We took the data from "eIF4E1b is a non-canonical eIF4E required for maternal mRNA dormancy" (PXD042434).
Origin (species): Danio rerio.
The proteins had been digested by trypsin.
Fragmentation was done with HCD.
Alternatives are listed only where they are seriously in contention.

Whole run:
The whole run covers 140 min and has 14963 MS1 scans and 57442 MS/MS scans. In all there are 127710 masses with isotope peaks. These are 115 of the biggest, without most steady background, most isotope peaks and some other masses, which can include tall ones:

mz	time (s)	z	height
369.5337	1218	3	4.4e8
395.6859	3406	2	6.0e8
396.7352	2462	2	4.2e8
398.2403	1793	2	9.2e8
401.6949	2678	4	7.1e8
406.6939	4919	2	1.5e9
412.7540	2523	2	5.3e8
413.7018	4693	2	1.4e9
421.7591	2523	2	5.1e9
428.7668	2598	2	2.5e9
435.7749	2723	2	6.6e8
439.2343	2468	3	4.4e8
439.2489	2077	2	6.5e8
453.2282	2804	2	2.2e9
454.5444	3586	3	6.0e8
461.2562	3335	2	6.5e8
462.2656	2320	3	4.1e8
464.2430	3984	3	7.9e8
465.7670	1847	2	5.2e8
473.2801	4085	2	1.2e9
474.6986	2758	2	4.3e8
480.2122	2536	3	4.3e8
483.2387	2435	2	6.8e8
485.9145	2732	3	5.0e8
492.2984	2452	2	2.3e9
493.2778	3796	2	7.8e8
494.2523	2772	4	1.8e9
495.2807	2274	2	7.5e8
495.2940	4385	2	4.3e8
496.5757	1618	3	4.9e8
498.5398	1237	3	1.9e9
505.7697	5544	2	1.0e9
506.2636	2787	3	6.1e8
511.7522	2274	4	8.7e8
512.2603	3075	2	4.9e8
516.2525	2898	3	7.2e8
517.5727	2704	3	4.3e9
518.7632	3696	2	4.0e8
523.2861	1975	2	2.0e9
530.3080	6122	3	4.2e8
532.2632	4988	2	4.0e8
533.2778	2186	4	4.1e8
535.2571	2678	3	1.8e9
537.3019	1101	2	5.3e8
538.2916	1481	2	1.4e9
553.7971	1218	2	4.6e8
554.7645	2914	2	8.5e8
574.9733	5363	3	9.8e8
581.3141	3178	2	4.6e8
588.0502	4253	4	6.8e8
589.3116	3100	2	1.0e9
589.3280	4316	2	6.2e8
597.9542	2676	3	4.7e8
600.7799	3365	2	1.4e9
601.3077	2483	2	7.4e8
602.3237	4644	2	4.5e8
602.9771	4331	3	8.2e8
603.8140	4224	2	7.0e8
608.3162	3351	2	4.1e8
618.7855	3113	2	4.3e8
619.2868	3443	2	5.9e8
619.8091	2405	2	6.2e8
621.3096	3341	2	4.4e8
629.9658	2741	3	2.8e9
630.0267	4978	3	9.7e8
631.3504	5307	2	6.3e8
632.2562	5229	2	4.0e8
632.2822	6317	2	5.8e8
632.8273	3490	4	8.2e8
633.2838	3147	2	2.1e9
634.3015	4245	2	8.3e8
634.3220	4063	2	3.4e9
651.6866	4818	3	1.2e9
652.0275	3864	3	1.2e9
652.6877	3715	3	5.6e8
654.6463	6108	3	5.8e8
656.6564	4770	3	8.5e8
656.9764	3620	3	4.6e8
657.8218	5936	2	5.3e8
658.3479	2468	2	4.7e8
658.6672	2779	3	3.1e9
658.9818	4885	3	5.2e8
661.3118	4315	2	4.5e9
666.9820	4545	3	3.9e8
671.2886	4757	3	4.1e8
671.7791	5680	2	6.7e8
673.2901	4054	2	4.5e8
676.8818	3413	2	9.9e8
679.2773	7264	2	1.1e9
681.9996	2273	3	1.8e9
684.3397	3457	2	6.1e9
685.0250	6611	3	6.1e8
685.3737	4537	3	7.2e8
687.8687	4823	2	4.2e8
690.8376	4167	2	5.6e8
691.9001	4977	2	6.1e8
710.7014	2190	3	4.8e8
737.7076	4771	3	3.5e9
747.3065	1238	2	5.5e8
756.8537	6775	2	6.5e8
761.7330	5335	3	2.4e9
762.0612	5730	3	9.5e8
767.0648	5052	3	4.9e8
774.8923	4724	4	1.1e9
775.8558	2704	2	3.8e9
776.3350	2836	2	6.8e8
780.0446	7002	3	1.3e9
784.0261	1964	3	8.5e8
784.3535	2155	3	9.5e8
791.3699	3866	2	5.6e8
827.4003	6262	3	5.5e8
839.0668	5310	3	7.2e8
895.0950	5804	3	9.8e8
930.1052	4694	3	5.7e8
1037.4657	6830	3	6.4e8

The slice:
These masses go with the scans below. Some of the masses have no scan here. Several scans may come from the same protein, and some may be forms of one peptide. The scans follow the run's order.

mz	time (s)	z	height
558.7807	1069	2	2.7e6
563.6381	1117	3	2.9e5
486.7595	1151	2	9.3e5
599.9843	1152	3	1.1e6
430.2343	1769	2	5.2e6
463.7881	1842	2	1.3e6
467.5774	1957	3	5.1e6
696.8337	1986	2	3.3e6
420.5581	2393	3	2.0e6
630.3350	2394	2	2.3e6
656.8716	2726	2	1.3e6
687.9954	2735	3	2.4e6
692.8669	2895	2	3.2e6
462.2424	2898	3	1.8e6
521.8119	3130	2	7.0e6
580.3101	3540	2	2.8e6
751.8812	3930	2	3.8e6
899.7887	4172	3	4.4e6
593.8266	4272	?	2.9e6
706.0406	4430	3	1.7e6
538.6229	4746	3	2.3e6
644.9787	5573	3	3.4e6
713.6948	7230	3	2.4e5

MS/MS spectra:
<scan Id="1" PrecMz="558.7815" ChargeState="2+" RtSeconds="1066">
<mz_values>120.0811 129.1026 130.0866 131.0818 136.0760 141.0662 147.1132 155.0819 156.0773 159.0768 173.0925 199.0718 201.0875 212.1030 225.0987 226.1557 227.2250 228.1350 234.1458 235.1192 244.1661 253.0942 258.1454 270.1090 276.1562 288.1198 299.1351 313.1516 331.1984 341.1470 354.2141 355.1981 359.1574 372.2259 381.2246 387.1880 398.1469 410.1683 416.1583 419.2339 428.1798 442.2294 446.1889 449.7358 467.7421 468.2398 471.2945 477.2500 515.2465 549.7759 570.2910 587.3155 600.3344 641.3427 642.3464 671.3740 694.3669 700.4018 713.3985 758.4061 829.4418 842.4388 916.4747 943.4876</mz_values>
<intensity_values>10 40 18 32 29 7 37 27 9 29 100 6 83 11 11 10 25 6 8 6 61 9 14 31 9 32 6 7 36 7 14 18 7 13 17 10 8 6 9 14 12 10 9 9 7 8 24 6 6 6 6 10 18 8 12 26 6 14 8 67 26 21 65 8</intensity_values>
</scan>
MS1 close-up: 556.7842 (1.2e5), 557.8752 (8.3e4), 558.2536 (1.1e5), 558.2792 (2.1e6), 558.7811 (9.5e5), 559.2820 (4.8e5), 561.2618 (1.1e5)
Sequences that fit: {"AESASAEVQPK": "99%"}
Explained peaks: 147.11 = y(1); 244.17 = y(2); 372.23 = y(3); 471.29 = y(4); 600.33 = y(5); 671.37 = y(6); 758.41 = y(7); 829.44 = y(8); 916.47 = y(9); 201.09 = b(2); 288.12 = b(3); 359.16 = b(4); 446.19 = b(5); 129.10 = y(1)-H2O; 130.09 = y(1)-NH3; 226.16 = y(2)-H2O; 354.21 = y(3)-H2O; 355.20 = y(3)-NH3; 449.74 = y(9)-H2O²⁺; 270.11 = b(3)-H2O; 341.15 = b(4)-H2O; 428.18 = b(5)-H2O; 173.09 = a(2); 549.78 = prec-H2O²⁺; 131.08 = int(SA-CO); 141.07 = int(SA-H2O); 159.08 = int(SA); 228.14 = int(VQ); 387.19 = int(SAEV)

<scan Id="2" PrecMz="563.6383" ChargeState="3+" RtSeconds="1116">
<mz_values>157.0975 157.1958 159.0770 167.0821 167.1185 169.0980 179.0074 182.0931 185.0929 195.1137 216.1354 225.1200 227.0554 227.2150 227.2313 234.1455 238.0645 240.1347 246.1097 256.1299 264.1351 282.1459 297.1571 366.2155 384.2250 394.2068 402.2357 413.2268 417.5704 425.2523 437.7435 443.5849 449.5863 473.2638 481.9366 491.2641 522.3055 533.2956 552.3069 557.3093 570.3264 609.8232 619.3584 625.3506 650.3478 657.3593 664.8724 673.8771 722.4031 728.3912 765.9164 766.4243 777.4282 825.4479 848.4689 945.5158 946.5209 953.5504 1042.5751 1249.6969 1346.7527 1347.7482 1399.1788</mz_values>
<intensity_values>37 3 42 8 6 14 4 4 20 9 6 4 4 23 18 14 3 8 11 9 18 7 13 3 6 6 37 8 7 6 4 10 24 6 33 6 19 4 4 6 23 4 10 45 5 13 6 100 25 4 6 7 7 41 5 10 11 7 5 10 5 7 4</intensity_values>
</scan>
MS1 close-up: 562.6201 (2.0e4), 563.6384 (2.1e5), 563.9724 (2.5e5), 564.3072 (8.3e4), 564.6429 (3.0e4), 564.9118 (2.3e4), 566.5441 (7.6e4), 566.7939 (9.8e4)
Sequences that fit: {"SASPPPAQKPASPAPASK": "99%"}
Explained peaks: 234.15 = y(2); 402.24 = y(4); 570.33 = y(6); 657.36 = y(7); 728.39 = y(8); 825.45 = y(9); 413.23 = y(9)²⁺; 953.55 = y(10); 1249.70 = y(13); 625.35 = y(13)²⁺; 1346.75 = y(14); 673.88 = y(14)²⁺; 722.40 = y(15)²⁺; 481.94 = y(15)³⁺; 765.92 = y(16)²⁺; 159.08 = b(2); 246.11 = b(3); 216.14 = y(2)-H2O; 384.23 = y(4)-H2O; 664.87 = y(14)-H2O²⁺; 157.10 = int(SP-CO); 167.08 = int(SP-H2O); 167.12 = int(PP-CO); 169.10 = int(PA); 185.09 = int(SP); 195.11 = int(PP); 240.13 = int(APA); 256.13 = int(ASP); 264.14 = int(SPP-H2O); 282.15 = int(SPP); 297.16 = int(PAQ); 394.21 = int(PPAQ); 425.25 = int(PAQK); 491.26 = int(PPPAQ); 522.31 = int(PPAQK); 619.36 = int(PPPAQK); 766.42 = y(16)²⁺ iso1; 1347.75 = y(14) iso1

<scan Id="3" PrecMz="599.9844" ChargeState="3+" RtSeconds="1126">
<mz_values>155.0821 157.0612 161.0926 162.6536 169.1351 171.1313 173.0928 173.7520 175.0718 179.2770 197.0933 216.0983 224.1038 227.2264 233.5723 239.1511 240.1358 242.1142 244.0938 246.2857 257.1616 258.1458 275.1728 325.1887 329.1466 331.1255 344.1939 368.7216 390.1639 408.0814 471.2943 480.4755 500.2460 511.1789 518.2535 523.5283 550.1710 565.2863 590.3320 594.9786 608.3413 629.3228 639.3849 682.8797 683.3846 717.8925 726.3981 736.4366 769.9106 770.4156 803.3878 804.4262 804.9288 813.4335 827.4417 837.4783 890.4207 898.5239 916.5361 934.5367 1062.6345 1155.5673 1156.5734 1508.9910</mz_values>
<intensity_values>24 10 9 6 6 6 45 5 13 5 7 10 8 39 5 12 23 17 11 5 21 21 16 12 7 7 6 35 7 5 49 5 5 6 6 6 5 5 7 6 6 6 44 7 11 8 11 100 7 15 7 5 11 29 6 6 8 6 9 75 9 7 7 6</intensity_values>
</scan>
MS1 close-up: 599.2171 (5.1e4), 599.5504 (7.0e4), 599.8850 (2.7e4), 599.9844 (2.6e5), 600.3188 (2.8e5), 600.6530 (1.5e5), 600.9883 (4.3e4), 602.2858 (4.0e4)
Sequences that fit: {"ATSSSSSQKPTPPAPVQK": "99%"}
Explained peaks: 275.17 = y(2); 471.29 = y(4); 639.38 = y(6); 736.44 = y(7); 368.72 = y(7)²⁺; 837.48 = y(8); 934.54 = y(9); 1062.63 = y(10); 682.88 = y(13)²⁺; 726.40 = y(14)²⁺; 769.91 = y(15)²⁺; 813.43 = y(16)²⁺; 173.09 = b(2); 257.16 = y(2)-H2O; 258.15 = y(2)-NH3; 916.54 = y(9)-H2O; 717.89 = y(14)-NH3²⁺; 804.43 = y(16)-H2O²⁺; 155.08 = b(2)-H2O; 242.11 = b(3)-H2O; 329.15 = b(4)-H2O; 157.06 = int(SS-H2O); 175.07 = int(SS); 216.10 = int(SQ); 325.19 = int(PVQ); 344.19 = int(SQK); 390.16 = int(SSSQ); 590.33 = int(PPAPVQ); 683.38 = y(13)²⁺ iso1

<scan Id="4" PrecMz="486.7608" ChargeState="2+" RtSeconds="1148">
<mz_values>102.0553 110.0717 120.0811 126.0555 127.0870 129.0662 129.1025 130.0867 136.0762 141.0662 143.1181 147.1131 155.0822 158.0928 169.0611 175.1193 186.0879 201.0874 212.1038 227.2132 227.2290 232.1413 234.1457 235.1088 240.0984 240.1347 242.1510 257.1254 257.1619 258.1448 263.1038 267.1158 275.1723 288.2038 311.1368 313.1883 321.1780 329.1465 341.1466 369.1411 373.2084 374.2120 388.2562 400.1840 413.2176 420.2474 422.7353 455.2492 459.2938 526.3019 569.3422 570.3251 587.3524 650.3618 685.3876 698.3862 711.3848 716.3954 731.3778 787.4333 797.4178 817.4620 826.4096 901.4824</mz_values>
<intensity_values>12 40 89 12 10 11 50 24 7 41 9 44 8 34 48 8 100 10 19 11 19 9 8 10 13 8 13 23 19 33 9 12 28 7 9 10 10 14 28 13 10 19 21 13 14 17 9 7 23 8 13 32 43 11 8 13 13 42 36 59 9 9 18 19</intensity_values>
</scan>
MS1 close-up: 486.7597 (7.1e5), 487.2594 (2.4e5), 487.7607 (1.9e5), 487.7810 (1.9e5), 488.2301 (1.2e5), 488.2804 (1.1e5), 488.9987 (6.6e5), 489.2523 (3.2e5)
Sequences that fit: {"ANAEQALQK": "99%"}
Explained peaks: 147.11 = y(1); 275.17 = y(2); 388.26 = y(3); 459.29 = y(4); 587.35 = y(5); 716.40 = y(6); 787.43 = y(7); 901.48 = y(8); 186.09 = b(2); 257.13 = b(3); 826.41 = b(8); 129.10 = y(1)-H2O; 130.09 = y(1)-NH3; 257.16 = y(2)-H2O; 258.14 = y(2)-NH3; 570.33 = y(5)-NH3; 698.39 = y(6)-H2O; 169.06 = b(2)-NH3; 240.10 = b(3)-NH3; 369.14 = b(4)-NH3; 158.09 = a(2); 201.09 = int(AE); 242.15 = int(LQ); 311.14 = int(AEQ-H2O); 313.19 = int(QAL); 329.15 = int(AEQ); 400.18 = int(AEQA); 102.06 = immonium E

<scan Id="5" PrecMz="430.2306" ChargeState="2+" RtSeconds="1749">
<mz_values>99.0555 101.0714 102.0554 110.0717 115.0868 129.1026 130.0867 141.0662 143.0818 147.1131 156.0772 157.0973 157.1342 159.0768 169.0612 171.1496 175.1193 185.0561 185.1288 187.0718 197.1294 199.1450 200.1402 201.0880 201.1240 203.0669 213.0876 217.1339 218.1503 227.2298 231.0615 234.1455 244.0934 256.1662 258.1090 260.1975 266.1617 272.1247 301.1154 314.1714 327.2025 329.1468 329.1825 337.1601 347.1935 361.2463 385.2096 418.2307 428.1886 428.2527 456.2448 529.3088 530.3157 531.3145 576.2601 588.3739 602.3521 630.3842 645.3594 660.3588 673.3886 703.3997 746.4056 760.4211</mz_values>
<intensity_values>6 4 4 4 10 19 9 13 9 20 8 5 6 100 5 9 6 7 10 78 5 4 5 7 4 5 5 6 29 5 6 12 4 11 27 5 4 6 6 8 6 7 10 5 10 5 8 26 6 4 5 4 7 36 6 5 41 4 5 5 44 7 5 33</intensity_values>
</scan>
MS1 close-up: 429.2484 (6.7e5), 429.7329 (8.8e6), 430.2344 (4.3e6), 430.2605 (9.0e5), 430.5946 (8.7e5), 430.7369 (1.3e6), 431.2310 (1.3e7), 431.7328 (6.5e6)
Sequences that fit: {"DAAALAEAK": "99%"}
Explained peaks: 147.11 = y(1); 218.15 = y(2); 347.19 = y(3); 418.23 = y(4); 531.31 = y(5); 266.16 = y(5)²⁺; 602.35 = y(6); 673.39 = y(7); 187.07 = b(2); 258.11 = b(3); 329.15 = b(4); 129.10 = y(1)-H2O; 130.09 = y(1)-NH3; 200.14 = y(2)-H2O; 201.12 = y(2)-NH3; 329.18 = y(3)-H2O; 169.06 = b(2)-H2O; 159.08 = a(2); 115.09 = int(AA-CO); 143.08 = int(AA); 157.13 = int(AL-CO); 185.13 = int(AL); 201.09 = int(AE); 256.17 = int(AAL); 314.17 = int(LAE); 327.20 = int(AAAL); 385.21 = int(ALAE); 102.06 = immonium E
Likely interfering peptide: VGDQVTLK, charge 2, m/z 430.25; its peaks: 157.10 = b(2); 260.20 = y(2); 272.12 = b(3); 361.25 = y(3); 588.37 = y(5); 703.40 = y(6); 760.42 = y(7)

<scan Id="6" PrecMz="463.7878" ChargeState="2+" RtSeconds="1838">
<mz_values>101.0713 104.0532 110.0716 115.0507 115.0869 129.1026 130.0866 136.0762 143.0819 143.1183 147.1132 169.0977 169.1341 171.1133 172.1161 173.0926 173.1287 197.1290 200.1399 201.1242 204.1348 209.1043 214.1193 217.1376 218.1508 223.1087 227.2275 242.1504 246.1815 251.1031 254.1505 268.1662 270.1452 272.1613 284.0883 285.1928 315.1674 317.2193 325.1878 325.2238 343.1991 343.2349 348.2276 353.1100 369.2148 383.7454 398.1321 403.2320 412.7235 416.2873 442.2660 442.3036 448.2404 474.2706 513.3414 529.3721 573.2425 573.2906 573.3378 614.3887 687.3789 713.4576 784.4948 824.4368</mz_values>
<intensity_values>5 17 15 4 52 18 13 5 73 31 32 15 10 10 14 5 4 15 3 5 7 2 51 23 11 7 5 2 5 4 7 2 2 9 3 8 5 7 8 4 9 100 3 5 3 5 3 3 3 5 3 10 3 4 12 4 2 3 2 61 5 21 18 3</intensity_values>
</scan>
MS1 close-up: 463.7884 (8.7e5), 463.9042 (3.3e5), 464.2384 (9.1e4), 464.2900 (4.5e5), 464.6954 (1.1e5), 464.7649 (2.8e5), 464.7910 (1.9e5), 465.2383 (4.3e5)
Sequences that fit: {"AAAVTAVPVK": "99%"}
Explained peaks: 147.11 = y(1); 246.18 = y(2); 343.23 = y(3); 442.30 = y(4); 513.34 = y(5); 614.39 = y(6); 713.46 = y(7); 784.49 = y(8); 143.08 = b(2); 214.12 = b(3); 129.10 = y(1)-H2O; 130.09 = y(1)-NH3; 325.22 = y(3)-H2O; 348.23 = y(7)-H2O²⁺; 383.75 = y(8)-H2O²⁺; 115.09 = a(2); 143.12 = int(AV-CO); 169.13 = int(VP-CO); 171.11 = int(AV); 173.09 = int(TA); 173.13 = int(VT-CO); 197.13 = int(VP); 201.12 = int(VT); 242.15 = int(AAV); 254.15 = int(AVT-H2O); 268.17 = int(AVP); 272.16 = int(AVT); 343.20 = int(AAVT); 369.21 = int(TAVP)

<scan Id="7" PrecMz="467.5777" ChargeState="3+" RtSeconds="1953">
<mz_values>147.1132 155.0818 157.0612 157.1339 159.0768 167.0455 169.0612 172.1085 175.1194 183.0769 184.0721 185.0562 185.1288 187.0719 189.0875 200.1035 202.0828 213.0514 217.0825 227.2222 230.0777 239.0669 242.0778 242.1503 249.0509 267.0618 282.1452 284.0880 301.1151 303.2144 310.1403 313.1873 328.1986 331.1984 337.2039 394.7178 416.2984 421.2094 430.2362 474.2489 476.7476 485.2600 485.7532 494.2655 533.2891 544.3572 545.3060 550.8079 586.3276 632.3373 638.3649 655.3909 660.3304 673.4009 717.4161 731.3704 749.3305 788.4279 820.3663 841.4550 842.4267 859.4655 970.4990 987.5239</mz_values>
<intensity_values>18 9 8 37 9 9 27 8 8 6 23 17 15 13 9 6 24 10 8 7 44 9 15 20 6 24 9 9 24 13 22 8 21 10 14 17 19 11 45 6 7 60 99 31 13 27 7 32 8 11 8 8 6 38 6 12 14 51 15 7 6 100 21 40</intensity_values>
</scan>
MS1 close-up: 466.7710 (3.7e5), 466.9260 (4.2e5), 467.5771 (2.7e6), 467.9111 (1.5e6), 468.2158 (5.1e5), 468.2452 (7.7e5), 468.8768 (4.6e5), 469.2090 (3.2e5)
Sequences that fit: {"NDALQADEQLRK": "99%"}
Explained peaks: 147.11 = y(1); 303.21 = y(2); 416.30 = y(3); 544.36 = y(4); 673.40 = y(5); 337.20 = y(5)²⁺; 788.43 = y(6); 394.72 = y(6)²⁺; 859.47 = y(7); 430.24 = y(7)²⁺; 987.52 = y(8); 494.27 = y(8)²⁺; 550.81 = y(9)²⁺; 586.33 = y(10)²⁺; 230.08 = b(2); 301.12 = b(3); 655.39 = y(5)-H2O; 328.20 = y(5)-H2O²⁺; 841.46 = y(7)-H2O; 970.50 = y(8)-NH3; 485.26 = y(8)-H2O²⁺; 485.75 = y(8)-NH3²⁺; 213.05 = b(2)-NH3; 284.09 = b(3)-NH3; 202.08 = a(2); 157.13 = int(AL-CO); 159.08 = int(DA-CO); 172.11 = int(QA-CO); 185.13 = int(AL); 187.07 = int(DA); 200.10 = int(QA); 242.15 = int(LQ); 313.19 = int(ALQ)

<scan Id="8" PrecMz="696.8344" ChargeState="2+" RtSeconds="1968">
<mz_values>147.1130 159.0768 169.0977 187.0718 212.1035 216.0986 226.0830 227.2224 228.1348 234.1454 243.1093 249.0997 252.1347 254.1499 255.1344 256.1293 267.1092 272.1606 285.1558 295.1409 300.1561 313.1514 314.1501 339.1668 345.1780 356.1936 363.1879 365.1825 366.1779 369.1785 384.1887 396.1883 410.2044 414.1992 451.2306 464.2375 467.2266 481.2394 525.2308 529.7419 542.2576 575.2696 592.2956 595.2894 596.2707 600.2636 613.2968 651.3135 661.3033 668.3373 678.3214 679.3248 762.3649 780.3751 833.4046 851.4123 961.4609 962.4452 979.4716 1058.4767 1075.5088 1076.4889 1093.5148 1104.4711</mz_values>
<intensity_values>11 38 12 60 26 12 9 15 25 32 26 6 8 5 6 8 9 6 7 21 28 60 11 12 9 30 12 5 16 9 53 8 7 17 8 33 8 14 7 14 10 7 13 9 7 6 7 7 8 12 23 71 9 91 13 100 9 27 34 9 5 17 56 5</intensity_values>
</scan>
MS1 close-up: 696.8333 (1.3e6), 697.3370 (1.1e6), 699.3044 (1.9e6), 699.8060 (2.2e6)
Sequences that fit: {"DALNQATSQTESK": "99%"}
Explained peaks: 147.11 = y(1); 234.15 = y(2); 363.19 = y(3); 464.24 = y(4); 592.30 = y(5); 679.32 = y(6); 780.38 = y(7); 851.41 = y(8); 979.47 = y(9); 1093.51 = y(10); 187.07 = b(2); 300.16 = b(3); 414.20 = b(4); 542.26 = b(5); 613.30 = b(6); 345.18 = y(3)-H2O; 575.27 = y(5)-NH3; 762.36 = y(7)-H2O; 833.40 = y(8)-H2O; 961.46 = y(9)-H2O; 962.45 = y(9)-NH3; 1075.51 = y(10)-H2O; 1076.49 = y(10)-NH3; 396.19 = b(4)-H2O; 525.23 = b(5)-NH3; 595.29 = b(6)-H2O; 596.27 = b(6)-NH3; 159.08 = a(2); 272.16 = a(3); 216.10 = int(SQ); 228.13 = int(LN); 243.11 = int(NQ); 356.19 = int(LNQ)

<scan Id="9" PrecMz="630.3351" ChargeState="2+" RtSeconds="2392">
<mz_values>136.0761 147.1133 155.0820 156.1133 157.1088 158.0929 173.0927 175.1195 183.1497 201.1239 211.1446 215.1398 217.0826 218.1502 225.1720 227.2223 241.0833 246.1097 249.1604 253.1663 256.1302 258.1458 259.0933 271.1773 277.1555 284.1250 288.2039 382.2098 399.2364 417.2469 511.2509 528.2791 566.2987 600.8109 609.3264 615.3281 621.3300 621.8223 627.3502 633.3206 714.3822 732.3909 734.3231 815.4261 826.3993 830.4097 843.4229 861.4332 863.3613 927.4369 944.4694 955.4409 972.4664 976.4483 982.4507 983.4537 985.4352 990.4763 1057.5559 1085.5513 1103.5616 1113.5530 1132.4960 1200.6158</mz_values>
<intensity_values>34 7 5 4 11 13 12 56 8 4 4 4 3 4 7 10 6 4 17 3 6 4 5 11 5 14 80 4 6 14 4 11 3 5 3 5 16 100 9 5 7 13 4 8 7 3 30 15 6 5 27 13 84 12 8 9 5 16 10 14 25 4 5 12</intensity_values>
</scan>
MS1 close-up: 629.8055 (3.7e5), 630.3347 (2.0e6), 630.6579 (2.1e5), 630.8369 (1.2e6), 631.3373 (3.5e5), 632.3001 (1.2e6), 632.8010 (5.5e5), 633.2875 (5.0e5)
Sequences that fit: {"RLEEVSEELR": "99%"}
Explained peaks: 175.12 = y(1); 288.20 = y(2); 417.25 = y(3); 633.32 = y(5); 732.39 = y(6); 861.43 = y(7); 990.48 = y(8); 1103.56 = y(9); 399.24 = b(3); 528.28 = b(4); 627.35 = b(5); 714.38 = b(6); 843.42 = b(7); 972.47 = b(8); 1085.55 = b(9); 157.11 = y(1)-H2O; 158.09 = y(1)-NH3; 271.18 = y(2)-NH3; 253.17 = b(2)-NH3; 382.21 = b(3)-NH3; 511.25 = b(4)-NH3; 826.40 = b(7)-NH3; 955.44 = b(8)-NH3; 815.43 = a(7); 944.47 = a(8); 1057.56 = a(9); 621.33 = prec-H2O²⁺; 621.82 = prec-NH3²⁺; 217.08 = int(SE); 241.08 = int(EE-H2O); 259.09 = int(EE)

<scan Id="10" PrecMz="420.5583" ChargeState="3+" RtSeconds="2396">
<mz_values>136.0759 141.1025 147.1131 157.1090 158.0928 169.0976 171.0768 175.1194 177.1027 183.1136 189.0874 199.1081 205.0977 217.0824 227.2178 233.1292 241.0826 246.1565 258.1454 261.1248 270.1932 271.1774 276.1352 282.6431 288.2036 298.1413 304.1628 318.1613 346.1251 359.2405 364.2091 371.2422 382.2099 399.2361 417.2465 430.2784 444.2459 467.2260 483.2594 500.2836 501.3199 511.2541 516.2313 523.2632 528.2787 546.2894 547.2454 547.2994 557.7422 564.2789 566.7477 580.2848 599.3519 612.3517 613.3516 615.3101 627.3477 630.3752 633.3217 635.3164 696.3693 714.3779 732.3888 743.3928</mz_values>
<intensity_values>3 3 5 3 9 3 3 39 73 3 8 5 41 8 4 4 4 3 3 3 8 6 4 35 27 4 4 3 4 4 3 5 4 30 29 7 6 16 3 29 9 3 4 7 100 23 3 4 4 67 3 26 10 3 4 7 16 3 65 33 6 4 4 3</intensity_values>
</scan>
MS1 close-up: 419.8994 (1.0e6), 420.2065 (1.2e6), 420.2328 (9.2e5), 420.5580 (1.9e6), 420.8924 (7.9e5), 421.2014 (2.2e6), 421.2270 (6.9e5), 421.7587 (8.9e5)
Same neutral mass as scan 9, at another charge and at about the same time. The peaks in common include scan 9's b(4), b(5), b(6), y(1), y(2), y(3), y(5) and y(6).
Sequences that fit: {"RLEEVSEELR": "99%"}
Explained peaks: 175.12 = y(1); 288.20 = y(2); 417.25 = y(3); 546.29 = y(4); 633.32 = y(5); 732.39 = y(6); 270.19 = b(2); 399.24 = b(3); 528.28 = b(4); 627.35 = b(5); 714.38 = b(6); 157.11 = y(1)-H2O; 158.09 = y(1)-NH3; 271.18 = y(2)-NH3; 615.31 = y(5)-H2O; 382.21 = b(3)-NH3; 511.25 = b(4)-NH3; 696.37 = b(6)-H2O; 371.24 = a(3); 500.28 = a(4); 599.35 = a(5); 189.09 = int(SE-CO); 217.08 = int(SE); 346.13 = int(SEE)

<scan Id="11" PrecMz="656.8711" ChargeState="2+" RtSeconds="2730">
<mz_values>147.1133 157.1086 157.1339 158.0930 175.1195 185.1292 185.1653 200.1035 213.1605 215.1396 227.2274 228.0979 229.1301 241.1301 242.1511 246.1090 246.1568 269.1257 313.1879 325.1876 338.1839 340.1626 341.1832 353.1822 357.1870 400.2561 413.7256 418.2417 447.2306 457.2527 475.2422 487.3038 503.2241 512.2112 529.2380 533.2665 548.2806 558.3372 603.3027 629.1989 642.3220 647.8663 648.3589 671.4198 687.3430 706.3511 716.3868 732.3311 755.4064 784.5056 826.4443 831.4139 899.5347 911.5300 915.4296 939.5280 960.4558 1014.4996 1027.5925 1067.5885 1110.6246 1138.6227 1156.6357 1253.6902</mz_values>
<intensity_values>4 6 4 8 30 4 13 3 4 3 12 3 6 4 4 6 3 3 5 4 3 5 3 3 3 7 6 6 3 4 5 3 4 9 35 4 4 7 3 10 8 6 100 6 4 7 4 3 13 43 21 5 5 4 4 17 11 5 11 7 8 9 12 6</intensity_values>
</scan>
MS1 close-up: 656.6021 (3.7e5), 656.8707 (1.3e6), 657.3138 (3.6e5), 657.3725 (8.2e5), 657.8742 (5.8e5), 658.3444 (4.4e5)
Sequences that fit: {"REQDIIALQAR": "99%"}
Explained peaks: 175.12 = y(1); 246.16 = y(2); 487.30 = y(4); 558.34 = y(5); 671.42 = y(6); 784.51 = y(7); 899.53 = y(8); 1027.59 = y(9); 1156.64 = y(10); 529.24 = b(4); 642.32 = b(5); 755.41 = b(6); 826.44 = b(7); 413.73 = b(7)²⁺; 939.53 = b(8); 1067.59 = b(9); 1138.62 = b(10); 157.11 = y(1)-H2O; 158.09 = y(1)-NH3; 229.13 = y(2)-NH3; 357.19 = y(3)-NH3; 269.13 = b(2)-NH3; 512.21 = b(4)-NH3; 911.53 = a(8); 1110.62 = a(10); 647.87 = prec-H2O²⁺; 648.36 = prec-NH3²⁺; 157.13 = int(IA-CO); 185.13 = int(IA); 200.10 = int(QA); 242.15 = int(LQ); 313.19 = int(ALQ)

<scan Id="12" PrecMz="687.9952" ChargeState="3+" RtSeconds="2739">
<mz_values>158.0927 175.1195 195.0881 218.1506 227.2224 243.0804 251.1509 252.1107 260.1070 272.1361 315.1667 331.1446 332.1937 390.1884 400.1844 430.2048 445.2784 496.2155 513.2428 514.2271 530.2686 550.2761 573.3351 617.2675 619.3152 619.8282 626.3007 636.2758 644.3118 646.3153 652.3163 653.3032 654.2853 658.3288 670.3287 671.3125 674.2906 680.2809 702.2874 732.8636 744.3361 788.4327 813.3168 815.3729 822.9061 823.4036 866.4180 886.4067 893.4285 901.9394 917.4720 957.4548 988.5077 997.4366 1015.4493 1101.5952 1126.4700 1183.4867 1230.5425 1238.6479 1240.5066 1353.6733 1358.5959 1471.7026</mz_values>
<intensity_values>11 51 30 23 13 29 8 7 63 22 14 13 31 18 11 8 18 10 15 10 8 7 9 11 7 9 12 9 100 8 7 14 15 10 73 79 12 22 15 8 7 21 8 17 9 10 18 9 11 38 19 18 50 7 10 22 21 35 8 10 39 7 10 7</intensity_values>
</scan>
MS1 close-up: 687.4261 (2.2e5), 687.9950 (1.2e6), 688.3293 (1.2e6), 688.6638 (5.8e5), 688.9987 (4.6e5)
Sequences that fit: {"MQASYQDHLAESQQLNAK": "99%"}
Explained peaks: 218.15 = y(2); 332.19 = y(3); 445.28 = y(4); 573.34 = y(5); 788.43 = y(7); 917.47 = y(8); 988.51 = y(9); 1101.60 = y(10); 1238.65 = y(11); 619.83 = y(11)²⁺; 1353.67 = y(12); 822.91 = y(14)²⁺; 866.42 = y(15)²⁺; 901.94 = y(16)²⁺; 644.31 = y(17)³⁺; 260.11 = b(2); 331.14 = b(3); 315.17 = y(3)-NH3; 732.86 = y(13)-NH3²⁺; 893.43 = y(16)-NH3²⁺; 957.45 = y(17)-NH3²⁺; 243.08 = b(2)-NH3; 823.40 = y(14)²⁺ iso1

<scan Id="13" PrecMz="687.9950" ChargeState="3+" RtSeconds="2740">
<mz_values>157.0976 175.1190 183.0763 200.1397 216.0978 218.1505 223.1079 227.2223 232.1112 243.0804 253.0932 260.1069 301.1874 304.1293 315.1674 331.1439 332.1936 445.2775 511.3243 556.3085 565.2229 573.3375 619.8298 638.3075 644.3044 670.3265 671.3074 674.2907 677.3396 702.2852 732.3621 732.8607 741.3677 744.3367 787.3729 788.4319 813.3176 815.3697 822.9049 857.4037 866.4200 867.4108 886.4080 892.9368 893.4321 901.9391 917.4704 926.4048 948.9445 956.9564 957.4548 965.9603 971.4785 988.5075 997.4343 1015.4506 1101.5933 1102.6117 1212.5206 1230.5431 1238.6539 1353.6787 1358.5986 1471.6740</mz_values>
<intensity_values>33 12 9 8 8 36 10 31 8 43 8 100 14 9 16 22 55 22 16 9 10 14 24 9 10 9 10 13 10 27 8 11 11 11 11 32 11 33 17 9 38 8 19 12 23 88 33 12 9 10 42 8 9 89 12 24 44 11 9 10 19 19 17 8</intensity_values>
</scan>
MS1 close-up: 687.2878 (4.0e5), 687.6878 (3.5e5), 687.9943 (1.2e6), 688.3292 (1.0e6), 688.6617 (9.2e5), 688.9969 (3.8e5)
Same precursor as scan 12 and at about the same time. Shared peaks include scan 12's y(9), y(10), y(11), y(11)²⁺, y(12), y(14)²⁺, y(15)²⁺ and y(16)²⁺.
Sequences that fit: {"MQASYQDHLAESQQLNAK": "99%"}
Explained peaks: 218.15 = y(2); 332.19 = y(3); 445.28 = y(4); 573.34 = y(5); 788.43 = y(7); 917.47 = y(8); 988.51 = y(9); 1101.59 = y(10); 1238.65 = y(11); 619.83 = y(11)²⁺; 1353.68 = y(12); 677.34 = y(12)²⁺; 741.37 = y(13)²⁺; 822.90 = y(14)²⁺; 866.42 = y(15)²⁺; 901.94 = y(16)²⁺; 965.96 = y(17)²⁺; 260.11 = b(2); 331.14 = b(3); 200.14 = y(2)-H2O; 315.17 = y(3)-NH3; 556.31 = y(5)-NH3; 971.48 = y(9)-NH3; 732.36 = y(13)-H2O²⁺; 732.86 = y(13)-NH3²⁺; 892.94 = y(16)-H2O²⁺; 893.43 = y(16)-NH3²⁺; 956.96 = y(17)-H2O²⁺; 957.45 = y(17)-NH3²⁺; 243.08 = b(2)-NH3; 232.11 = a(2); 216.10 = int(SQ); 253.09 = int(DH)

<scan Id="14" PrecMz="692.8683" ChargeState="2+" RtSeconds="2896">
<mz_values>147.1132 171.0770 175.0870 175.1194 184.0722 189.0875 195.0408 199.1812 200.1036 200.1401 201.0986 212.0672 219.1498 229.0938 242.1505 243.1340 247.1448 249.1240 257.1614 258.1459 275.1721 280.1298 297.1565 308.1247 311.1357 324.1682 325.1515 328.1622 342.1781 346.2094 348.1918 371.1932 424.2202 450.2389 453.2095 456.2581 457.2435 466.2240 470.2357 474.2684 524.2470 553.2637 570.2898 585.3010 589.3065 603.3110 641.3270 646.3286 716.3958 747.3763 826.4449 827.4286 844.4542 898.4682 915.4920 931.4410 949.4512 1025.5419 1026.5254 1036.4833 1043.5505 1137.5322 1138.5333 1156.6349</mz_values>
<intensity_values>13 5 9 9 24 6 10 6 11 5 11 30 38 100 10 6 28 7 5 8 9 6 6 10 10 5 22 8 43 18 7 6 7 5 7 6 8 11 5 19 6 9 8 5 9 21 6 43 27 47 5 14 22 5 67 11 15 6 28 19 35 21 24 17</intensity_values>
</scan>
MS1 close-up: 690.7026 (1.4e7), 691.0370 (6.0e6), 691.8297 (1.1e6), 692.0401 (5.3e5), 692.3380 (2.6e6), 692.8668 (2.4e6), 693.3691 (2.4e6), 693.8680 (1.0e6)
Sequences that fit: {"NNLQAQLEQAQK": "90%"}
Explained peaks: 147.11 = y(1); 275.17 = y(2); 346.21 = y(3); 474.27 = y(4); 603.31 = y(5); 716.40 = y(6); 844.45 = y(7); 915.49 = y(8); 1043.55 = y(9); 1156.63 = y(10); 229.09 = b(2); 342.18 = b(3); 470.24 = b(4); 257.16 = y(2)-H2O; 258.15 = y(2)-NH3; 456.26 = y(4)-H2O; 457.24 = y(4)-NH3; 585.30 = y(5)-H2O; 826.44 = y(7)-H2O; 827.43 = y(7)-NH3; 898.47 = y(8)-NH3; 1025.54 = y(9)-H2O; 1026.53 = y(9)-NH3; 212.07 = b(2)-NH3; 324.17 = b(3)-H2O; 325.15 = b(3)-NH3; 453.21 = b(4)-NH3; 524.25 = b(5)-NH3; 201.10 = a(2); 200.10 = int(QA); 242.15 = int(LQ); 243.13 = int(LE); 328.16 = int(QAQ); 371.19 = int(QLE)

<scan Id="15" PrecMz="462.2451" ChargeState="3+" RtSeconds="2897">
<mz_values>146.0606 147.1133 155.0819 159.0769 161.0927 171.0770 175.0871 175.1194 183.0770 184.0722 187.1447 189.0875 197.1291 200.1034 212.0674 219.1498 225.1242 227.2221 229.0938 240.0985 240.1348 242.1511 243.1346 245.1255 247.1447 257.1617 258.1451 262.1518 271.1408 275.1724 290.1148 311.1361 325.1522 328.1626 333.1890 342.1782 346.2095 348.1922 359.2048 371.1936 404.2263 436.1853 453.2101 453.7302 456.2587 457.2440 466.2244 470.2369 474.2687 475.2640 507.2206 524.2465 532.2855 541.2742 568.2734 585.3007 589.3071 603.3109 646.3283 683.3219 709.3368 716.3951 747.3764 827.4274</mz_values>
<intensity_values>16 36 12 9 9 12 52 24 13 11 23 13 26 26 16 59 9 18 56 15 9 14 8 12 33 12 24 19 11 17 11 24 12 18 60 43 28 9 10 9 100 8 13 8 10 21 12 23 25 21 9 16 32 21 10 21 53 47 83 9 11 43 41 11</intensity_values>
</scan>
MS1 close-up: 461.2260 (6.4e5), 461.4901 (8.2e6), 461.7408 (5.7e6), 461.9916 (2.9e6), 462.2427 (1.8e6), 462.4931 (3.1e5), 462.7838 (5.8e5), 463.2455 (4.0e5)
Same neutral mass as scan 14, at another charge and at about the same time. Shared peaks include scan 14's b(3), b(4), y(1), y(2), y(3), y(4), y(5) and y(6).
Sequences that fit: {"NNLQAQLEQAQK": "99%"}
Explained peaks: 147.11 = y(1); 275.17 = y(2); 346.21 = y(3); 474.27 = y(4); 603.31 = y(5); 716.40 = y(6); 229.09 = b(2); 342.18 = b(3); 470.24 = b(4); 541.27 = b(5); 257.16 = y(2)-H2O; 258.15 = y(2)-NH3; 456.26 = y(4)-H2O; 457.24 = y(4)-NH3; 585.30 = y(5)-H2O; 827.43 = y(7)-NH3; 212.07 = b(2)-NH3; 325.15 = b(3)-NH3; 453.21 = b(4)-NH3; 524.25 = b(5)-NH3; 328.16 = int(QAQ); 371.19 = int(QLE)

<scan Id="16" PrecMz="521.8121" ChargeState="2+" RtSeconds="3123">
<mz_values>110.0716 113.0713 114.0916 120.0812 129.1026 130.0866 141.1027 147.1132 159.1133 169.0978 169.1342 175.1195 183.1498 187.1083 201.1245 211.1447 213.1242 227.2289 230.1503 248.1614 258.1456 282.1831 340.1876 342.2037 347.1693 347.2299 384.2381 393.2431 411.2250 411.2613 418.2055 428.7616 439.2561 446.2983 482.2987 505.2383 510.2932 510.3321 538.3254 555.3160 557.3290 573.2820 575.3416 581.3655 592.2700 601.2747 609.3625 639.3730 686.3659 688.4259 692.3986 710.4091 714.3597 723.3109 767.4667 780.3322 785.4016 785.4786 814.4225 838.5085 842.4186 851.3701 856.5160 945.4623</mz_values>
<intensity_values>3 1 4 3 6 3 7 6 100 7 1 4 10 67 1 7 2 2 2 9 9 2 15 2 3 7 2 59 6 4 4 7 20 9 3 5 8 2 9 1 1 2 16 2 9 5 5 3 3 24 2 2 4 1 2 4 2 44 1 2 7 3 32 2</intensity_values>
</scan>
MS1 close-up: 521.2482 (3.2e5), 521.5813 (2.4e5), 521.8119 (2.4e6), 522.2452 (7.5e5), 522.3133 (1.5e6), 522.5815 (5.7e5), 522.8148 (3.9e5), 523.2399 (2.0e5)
Sequences that fit: {"SVAPLEVVTK": "99%"}
Explained peaks: 147.11 = y(1); 248.16 = y(2); 347.23 = y(3); 446.30 = y(4); 575.34 = y(5); 688.43 = y(6); 785.48 = y(7); 393.24 = y(7)²⁺; 856.52 = y(8); 428.76 = y(8)²⁺; 187.11 = b(2); 258.15 = b(3); 129.10 = y(1)-H2O; 130.09 = y(1)-NH3; 557.33 = y(5)-H2O; 767.47 = y(7)-H2O; 384.24 = y(7)-H2O²⁺; 838.51 = y(8)-H2O; 169.10 = b(2)-H2O; 159.11 = a(2); 230.15 = a(3); 183.15 = int(PL-CO); 201.12 = int(VT); 211.14 = int(PL); 282.18 = int(APL); 340.19 = int(PLE); 342.20 = int(LEV); 411.23 = int(APLE); 439.26 = int(PLEV); 538.33 = int(PLEVV); 639.37 = int(PLEVVT)

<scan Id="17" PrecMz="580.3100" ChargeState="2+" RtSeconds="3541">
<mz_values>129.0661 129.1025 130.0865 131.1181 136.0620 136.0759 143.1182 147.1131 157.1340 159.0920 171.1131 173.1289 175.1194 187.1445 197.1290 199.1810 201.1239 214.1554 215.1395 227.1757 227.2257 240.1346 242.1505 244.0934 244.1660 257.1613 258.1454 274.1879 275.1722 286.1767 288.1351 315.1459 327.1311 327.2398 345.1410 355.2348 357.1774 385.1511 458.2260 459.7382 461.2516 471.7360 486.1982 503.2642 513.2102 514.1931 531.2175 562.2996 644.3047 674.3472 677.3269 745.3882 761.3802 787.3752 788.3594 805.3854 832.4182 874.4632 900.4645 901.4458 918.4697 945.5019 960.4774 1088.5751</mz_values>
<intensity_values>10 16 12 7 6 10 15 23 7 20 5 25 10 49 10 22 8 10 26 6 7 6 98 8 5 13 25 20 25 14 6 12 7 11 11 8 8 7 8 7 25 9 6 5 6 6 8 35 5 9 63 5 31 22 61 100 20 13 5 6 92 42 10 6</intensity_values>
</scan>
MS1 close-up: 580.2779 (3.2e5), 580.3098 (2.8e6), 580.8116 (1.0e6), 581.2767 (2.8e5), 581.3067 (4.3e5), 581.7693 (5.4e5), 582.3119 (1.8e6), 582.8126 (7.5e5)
Sequences that fit: {"AGIIQDTWQK": "99%"}
Explained peaks: 147.11 = y(1); 275.17 = y(2); 461.25 = y(3); 562.30 = y(4); 677.33 = y(5); 805.39 = y(6); 918.47 = y(7); 459.74 = y(7)²⁺; 1088.58 = y(9); 129.07 = b(2); 242.15 = b(3); 355.23 = b(4); 129.10 = y(1)-H2O; 130.09 = y(1)-NH3; 257.16 = y(2)-H2O; 258.15 = y(2)-NH3; 787.38 = y(6)-H2O; 788.36 = y(6)-NH3; 900.46 = y(7)-H2O; 901.45 = y(7)-NH3; 214.16 = a(3); 327.24 = a(4); 143.12 = int(GI-CO); 171.11 = int(GI); 199.18 = int(II-CO); 227.18 = int(II); 244.09 = int(QD); 288.14 = int(TW); 315.15 = int(WQ); 327.13 = int(QDT-H2O); 345.14 = int(QDT); 357.18 = int(IQD); 458.23 = int(IQDT); 531.22 = int(QDTW); 159.09 = immonium W

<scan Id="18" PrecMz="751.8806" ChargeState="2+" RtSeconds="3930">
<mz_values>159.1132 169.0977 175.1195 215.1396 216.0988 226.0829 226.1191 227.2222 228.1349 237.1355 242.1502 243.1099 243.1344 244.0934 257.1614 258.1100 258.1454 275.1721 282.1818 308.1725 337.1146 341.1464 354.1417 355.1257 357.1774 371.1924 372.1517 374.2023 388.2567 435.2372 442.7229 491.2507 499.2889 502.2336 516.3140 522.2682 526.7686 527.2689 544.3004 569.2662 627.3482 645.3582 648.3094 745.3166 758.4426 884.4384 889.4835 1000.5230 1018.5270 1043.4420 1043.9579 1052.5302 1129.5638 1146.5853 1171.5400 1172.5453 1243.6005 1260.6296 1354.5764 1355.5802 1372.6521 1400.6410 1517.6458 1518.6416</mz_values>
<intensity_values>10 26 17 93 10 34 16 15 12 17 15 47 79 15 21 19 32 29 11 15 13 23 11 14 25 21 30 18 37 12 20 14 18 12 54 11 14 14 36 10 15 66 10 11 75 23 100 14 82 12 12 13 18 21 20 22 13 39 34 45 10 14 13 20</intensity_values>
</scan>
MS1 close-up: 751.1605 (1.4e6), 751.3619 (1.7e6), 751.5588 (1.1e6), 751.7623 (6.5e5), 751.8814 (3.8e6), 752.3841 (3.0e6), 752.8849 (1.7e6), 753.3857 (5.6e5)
Sequences that fit: {"LENQEMLEQLQK": "99%"}
Explained peaks: 275.17 = y(2); 388.26 = y(3); 516.31 = y(4); 645.36 = y(5); 758.44 = y(6); 889.48 = y(7); 1018.53 = y(8); 1146.59 = y(9); 1260.63 = y(10); 243.13 = b(2); 357.18 = b(3); 745.32 = b(6); 257.16 = y(2)-H2O; 258.15 = y(2)-NH3; 499.29 = y(4)-NH3; 627.35 = y(5)-H2O; 1000.52 = y(8)-H2O; 1129.56 = y(9)-NH3; 1243.60 = y(10)-NH3; 1372.65 = y(11)-NH3; 215.14 = a(2); 216.10 = int(EN-CO); 226.08 = int(EN-H2O); 242.15 = int(QL); 243.11 = int(NQ); 244.09 = int(EN); 258.11 = int(QE); 354.14 = int(ENQ-H2O); 371.19 = int(LEQ); 372.15 = int(ENQ); 502.23 = int(QEML)

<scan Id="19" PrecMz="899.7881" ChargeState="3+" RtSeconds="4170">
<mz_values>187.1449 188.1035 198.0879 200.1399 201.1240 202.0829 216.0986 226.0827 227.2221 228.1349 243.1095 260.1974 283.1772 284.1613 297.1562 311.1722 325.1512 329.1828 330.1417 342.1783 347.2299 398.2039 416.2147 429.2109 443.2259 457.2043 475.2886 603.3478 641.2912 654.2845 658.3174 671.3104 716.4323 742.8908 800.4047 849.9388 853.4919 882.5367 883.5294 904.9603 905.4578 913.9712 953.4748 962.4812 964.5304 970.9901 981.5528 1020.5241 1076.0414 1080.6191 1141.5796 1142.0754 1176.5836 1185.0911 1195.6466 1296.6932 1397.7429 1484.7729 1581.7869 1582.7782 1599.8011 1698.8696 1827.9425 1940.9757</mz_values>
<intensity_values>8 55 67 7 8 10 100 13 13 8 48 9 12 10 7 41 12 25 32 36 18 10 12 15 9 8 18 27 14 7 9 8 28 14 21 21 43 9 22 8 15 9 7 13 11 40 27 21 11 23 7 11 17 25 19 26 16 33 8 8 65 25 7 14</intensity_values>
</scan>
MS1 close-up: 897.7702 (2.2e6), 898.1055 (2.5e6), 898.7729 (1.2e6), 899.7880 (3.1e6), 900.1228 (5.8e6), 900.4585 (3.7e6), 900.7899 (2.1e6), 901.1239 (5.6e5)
Sequences that fit: {"NTISNQVNQVDSTTDVQHLQQSIK": "99%"}
Explained peaks: 260.20 = y(2); 347.23 = y(3); 475.29 = y(4); 603.35 = y(5); 716.43 = y(6); 853.49 = y(7); 981.55 = y(8); 1080.62 = y(9); 1195.65 = y(10); 1296.69 = y(11); 1397.74 = y(12); 1484.77 = y(13); 742.89 = y(13)²⁺; 1599.80 = y(14); 800.40 = y(14)²⁺; 1698.87 = y(15); 849.94 = y(15)²⁺; 913.97 = y(16)²⁺; 1940.98 = y(17); 970.99 = y(17)²⁺; 1020.52 = y(18)²⁺; 1141.58 = y(20)²⁺; 1185.09 = y(21)²⁺; 216.10 = b(2); 329.18 = b(3); 416.21 = b(4); 658.32 = b(6); 964.53 = y(8)-NH3; 1581.79 = y(14)-H2O; 1582.78 = y(14)-NH3; 904.96 = y(16)-H2O²⁺; 905.46 = y(16)-NH3²⁺; 962.48 = y(17)-NH3²⁺; 1076.04 = y(19)-NH3²⁺; 1176.58 = y(21)-NH3²⁺; 198.09 = b(2)-H2O; 311.17 = b(3)-H2O; 398.20 = b(4)-H2O; 641.29 = b(6)-NH3; 188.10 = a(2); 200.14 = int(QV-CO); 201.12 = int(IS); 202.08 = int(SN); 228.13 = int(QV); 243.11 = int(NQ); 330.14 = int(SNQ); 342.18 = int(NQV); 429.21 = int(SNQV); 443.23 = int(ISNQ); 457.20 = int(NQVD); 1142.08 = y(20)²⁺ iso1

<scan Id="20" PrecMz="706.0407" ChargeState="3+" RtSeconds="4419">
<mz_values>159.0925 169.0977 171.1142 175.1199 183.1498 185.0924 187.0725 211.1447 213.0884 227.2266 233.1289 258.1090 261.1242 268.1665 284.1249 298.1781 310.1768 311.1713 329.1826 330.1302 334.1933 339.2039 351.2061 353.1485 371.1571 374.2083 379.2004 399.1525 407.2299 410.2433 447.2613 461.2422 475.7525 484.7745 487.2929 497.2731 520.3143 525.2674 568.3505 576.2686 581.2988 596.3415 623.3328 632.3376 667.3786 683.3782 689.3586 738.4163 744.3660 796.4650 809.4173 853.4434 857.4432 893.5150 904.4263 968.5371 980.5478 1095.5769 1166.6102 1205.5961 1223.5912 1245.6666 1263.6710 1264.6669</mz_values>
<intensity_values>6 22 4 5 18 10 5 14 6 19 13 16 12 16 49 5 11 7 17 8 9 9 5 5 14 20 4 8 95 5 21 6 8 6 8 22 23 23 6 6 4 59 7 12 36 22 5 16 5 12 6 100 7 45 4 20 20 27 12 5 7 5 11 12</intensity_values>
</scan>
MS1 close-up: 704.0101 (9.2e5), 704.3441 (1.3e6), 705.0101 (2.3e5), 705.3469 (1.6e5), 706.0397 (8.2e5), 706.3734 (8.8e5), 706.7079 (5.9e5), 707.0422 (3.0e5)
Sequences that fit: {"KAEPAVAADPADSPLYLPYK": "99%"}
Explained peaks: 310.18 = y(2); 407.23 = y(3); 520.31 = y(4); 683.38 = y(5); 796.47 = y(6); 893.52 = y(7); 447.26 = y(7)²⁺; 980.55 = y(8); 1095.58 = y(9); 1166.61 = y(10); 1263.67 = y(11); 632.34 = y(11)²⁺; 329.18 = b(3); 497.27 = b(5); 596.34 = b(6); 667.38 = b(7); 334.19 = b(7)²⁺; 738.42 = b(8); 853.44 = b(9); 475.75 = b(10)²⁺; 1223.59 = b(13); 623.33 = y(11)-H2O²⁺; 311.17 = b(3)-H2O; 568.35 = a(6); 169.10 = int(PA); 171.11 = int(AV); 183.15 = int(PL-CO); 185.09 = int(SP); 187.07 = int(AD); 211.14 = int(PL); 213.09 = int(DP); 233.13 = int(PY-CO); 258.11 = int(AAD); 261.12 = int(PY); 268.17 = int(PAV); 284.12 = int(ADP); 298.18 = int(SPL); 339.20 = int(PAVA); 371.16 = int(PADS); 374.21 = int(PLY); 399.15 = int(DPAD); 410.24 = int(PAVAA); 461.24 = int(SPLY); 487.29 = int(PLYL); 525.27 = int(PAVAAD); 581.30 = int(PADSPL); 1264.67 = y(11) iso1

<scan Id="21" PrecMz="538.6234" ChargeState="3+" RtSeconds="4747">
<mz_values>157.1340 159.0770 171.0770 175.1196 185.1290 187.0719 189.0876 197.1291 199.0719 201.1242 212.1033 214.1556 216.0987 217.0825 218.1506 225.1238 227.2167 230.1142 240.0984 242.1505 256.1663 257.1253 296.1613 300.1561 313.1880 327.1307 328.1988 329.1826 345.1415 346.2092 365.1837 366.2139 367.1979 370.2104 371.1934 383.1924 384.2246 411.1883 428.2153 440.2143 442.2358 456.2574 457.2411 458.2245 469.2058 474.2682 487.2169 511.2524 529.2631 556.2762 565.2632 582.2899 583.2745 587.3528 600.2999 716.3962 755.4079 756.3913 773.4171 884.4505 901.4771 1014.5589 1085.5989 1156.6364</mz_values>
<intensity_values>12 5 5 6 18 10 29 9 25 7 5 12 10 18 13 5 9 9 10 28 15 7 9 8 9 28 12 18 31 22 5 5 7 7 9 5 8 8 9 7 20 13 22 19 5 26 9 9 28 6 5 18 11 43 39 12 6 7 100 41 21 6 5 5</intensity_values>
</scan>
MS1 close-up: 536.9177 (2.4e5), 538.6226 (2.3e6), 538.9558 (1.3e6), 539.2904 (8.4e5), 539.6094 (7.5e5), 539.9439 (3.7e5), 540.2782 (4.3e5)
Sequences that fit: {"DTQIAALQGELQQAK": "99%"}
Explained peaks: 218.15 = y(2); 346.21 = y(3); 474.27 = y(4); 587.35 = y(5); 716.40 = y(6); 773.42 = y(7); 901.48 = y(8); 1014.56 = y(9); 1085.60 = y(10); 1156.64 = y(11); 217.08 = b(2); 345.14 = b(3); 458.22 = b(4); 529.26 = b(5); 600.30 = b(6); 201.12 = y(2)-NH3; 328.20 = y(3)-H2O; 329.18 = y(3)-NH3; 456.26 = y(4)-H2O; 457.24 = y(4)-NH3; 755.41 = y(7)-H2O; 756.39 = y(7)-NH3; 884.45 = y(8)-NH3; 442.24 = y(8)-H2O²⁺; 199.07 = b(2)-H2O; 327.13 = b(3)-H2O; 440.21 = b(4)-H2O; 511.25 = b(5)-H2O; 582.29 = b(6)-H2O; 583.27 = b(6)-NH3; 189.09 = a(2); 157.13 = int(IA-CO); 159.08 = int(GE-CO); 185.13 = int(IA); 187.07 = int(GE); 212.10 = int(TQ-H2O); 214.16 = int(QI-CO); 230.11 = int(TQ); 242.15 = int(QI); 256.17 = int(IAA); 257.13 = int(QQ); 300.16 = int(GEL); 313.19 = int(QIA); 370.21 = int(LQQ); 371.19 = int(ELQ); 384.22 = int(QIAA); 428.22 = int(LQGE)

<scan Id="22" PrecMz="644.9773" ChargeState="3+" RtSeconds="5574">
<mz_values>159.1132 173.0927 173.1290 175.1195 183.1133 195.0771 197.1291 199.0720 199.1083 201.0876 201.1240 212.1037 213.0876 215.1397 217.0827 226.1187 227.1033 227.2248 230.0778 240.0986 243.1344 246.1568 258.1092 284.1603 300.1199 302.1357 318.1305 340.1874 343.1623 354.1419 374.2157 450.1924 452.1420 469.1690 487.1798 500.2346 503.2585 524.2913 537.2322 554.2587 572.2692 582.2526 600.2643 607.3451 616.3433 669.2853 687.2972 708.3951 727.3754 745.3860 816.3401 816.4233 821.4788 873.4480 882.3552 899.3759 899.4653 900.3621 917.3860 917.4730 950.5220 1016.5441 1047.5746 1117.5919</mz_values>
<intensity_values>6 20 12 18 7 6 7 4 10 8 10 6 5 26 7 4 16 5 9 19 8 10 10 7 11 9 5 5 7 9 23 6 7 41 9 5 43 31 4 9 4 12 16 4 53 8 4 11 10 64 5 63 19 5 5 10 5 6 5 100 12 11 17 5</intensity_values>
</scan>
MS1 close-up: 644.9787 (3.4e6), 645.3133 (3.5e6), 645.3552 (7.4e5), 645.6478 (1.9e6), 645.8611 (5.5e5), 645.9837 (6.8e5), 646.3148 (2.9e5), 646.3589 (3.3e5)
Sequences that fit: {"EQNDISETVTAELEQAR": "99%"}
Explained peaks: 175.12 = y(1); 246.16 = y(2); 374.22 = y(3); 503.26 = y(4); 616.34 = y(5); 745.39 = y(6); 816.42 = y(7); 917.47 = y(8); 1016.54 = y(9); 1117.59 = y(10); 258.11 = b(2); 487.18 = b(4); 600.26 = b(5); 687.30 = b(6); 816.34 = b(7); 917.39 = b(8); 727.38 = y(6)-H2O; 899.47 = y(8)-H2O; 240.10 = b(2)-H2O; 354.14 = b(3)-H2O; 469.17 = b(4)-H2O; 582.25 = b(5)-H2O; 669.29 = b(6)-H2O; 899.38 = b(8)-H2O; 900.36 = b(8)-NH3; 572.27 = a(5); 173.09 = int(TA); 173.13 = int(IS-CO); 183.11 = int(IS-H2O); 199.07 = int(SE-H2O); 201.09 = int(AE); 201.12 = int(IS); 215.14 = int(EL-CO); 217.08 = int(SE); 230.08 = int(ND); 243.13 = int(EL); 300.12 = int(SET-H2O); 302.14 = int(TAE); 318.13 = int(SET); 343.16 = int(NDI); 500.23 = int(ELEQ)

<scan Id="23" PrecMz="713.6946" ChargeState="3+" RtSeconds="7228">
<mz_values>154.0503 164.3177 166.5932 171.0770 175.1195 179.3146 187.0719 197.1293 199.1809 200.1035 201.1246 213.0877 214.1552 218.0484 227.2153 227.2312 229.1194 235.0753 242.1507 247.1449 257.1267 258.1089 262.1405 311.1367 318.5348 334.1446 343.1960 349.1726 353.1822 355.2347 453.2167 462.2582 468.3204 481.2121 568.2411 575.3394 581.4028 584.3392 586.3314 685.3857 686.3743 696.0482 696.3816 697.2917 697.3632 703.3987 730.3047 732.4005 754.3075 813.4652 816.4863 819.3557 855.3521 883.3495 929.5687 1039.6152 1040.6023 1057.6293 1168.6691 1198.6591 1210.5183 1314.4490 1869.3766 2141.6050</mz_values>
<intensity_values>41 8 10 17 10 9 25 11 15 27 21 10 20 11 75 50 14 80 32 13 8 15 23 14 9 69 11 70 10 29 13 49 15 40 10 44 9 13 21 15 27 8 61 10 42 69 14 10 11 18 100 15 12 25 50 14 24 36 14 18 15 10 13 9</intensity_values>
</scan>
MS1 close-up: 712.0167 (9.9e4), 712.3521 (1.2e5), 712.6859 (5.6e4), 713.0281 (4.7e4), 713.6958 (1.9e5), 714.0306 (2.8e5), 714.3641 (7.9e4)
Sequences that fit: {"SM[Oxidation]VFSEGEAQQLIQILSDK": "99%"}
Explained peaks: 262.14 = y(2); 349.17 = y(3); 462.26 = y(4); 575.34 = y(5); 703.40 = y(6); 816.49 = y(7); 929.57 = y(8); 1057.63 = y(9); 235.08 = b(2); 334.14 = b(3); 481.21 = b(4); 568.24 = b(5); 697.29 = b(6); 754.31 = b(7); 883.35 = b(8); 1210.52 = b(11); 685.39 = y(6)-H2O; 686.37 = y(6)-NH3; 343.20 = y(6)-H2O²⁺; 1039.62 = y(9)-H2O; 1040.60 = y(9)-NH3; 1168.67 = y(10)-NH3; 584.34 = y(10)-H2O²⁺; 171.08 = b(2)-CH4SO; 819.36 = b(8)-CH4SO; 453.22 = a(4); 855.35 = a(8); 187.07 = int(EG); 200.10 = int(AQ); 201.12 = int(LS); 214.16 = int(QL-CO); 242.15 = int(QL); 247.14 = int(VF); 257.13 = int(QQ); 258.11 = int(GEA); 355.23 = int(QLI); 468.32 = int(LIQI)

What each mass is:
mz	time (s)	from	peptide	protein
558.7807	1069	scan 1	AESASAEVQPK	rrbp1a
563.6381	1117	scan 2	SASPPPAQKPASPAPASK	rrbp1a
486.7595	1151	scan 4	ANAEQALQK	rrbp1a
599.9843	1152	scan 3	ATSSSSSQKPTPPAPVQK	rrbp1a
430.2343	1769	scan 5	DAAALAEAK	rrbp1a
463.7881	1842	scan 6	AAAVTAVPVK	rrbp1a
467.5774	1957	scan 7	NDALQADEQLRK	rrbp1a
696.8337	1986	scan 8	DALNQATSQTESK	rrbp1a
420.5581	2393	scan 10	RLEEVSEELR	rrbp1a
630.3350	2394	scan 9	RLEEVSEELR	rrbp1a
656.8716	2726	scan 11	REQDIIALQAR	rrbp1a
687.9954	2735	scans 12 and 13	MQASYQDHLAESQQLNAK	rrbp1a
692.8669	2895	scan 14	NNLQAQLEQAQK	rrbp1a
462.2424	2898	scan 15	NNLQAQLEQAQK	rrbp1a
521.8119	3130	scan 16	SVAPLEVVTK	rrbp1a
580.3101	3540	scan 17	AGIIQDTWQK	rrbp1a
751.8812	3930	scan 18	LENQEMLEQLQK	rrbp1a
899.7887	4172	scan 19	NTISNQVNQVDSTTDVQHLQQSIK	rrbp1a
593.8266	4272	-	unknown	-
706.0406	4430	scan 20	KAEPAVAADPADSPLYLPYK	rrbp1a
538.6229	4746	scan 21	DTQIAALQGELQQAK	rrbp1a
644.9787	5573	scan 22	EQNDISETVTAELEQAR	rrbp1a
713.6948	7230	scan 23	SM[Oxidation]VFSEGEAQQLIQILSDK	rrbp1a

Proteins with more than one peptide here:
- Scans 1, 2, 3, 4, 5, 6, 7, 8, 9, 10, 11, 12, 13, 14, 15, 16, 17, 18, 19, 20, 21, 22 and 23: 20 peptides of Ribosome-binding protein 1a (rrbp1a, B8A4D7). These scans cover residues 215-232, 287-304, 428-448, 463-472, 491-510, 518-546, 610-638, 666-678, 701-712, 733-751, 758-778, 815-831, 853-876, 879-893 and 902-913 of its 1336 residues.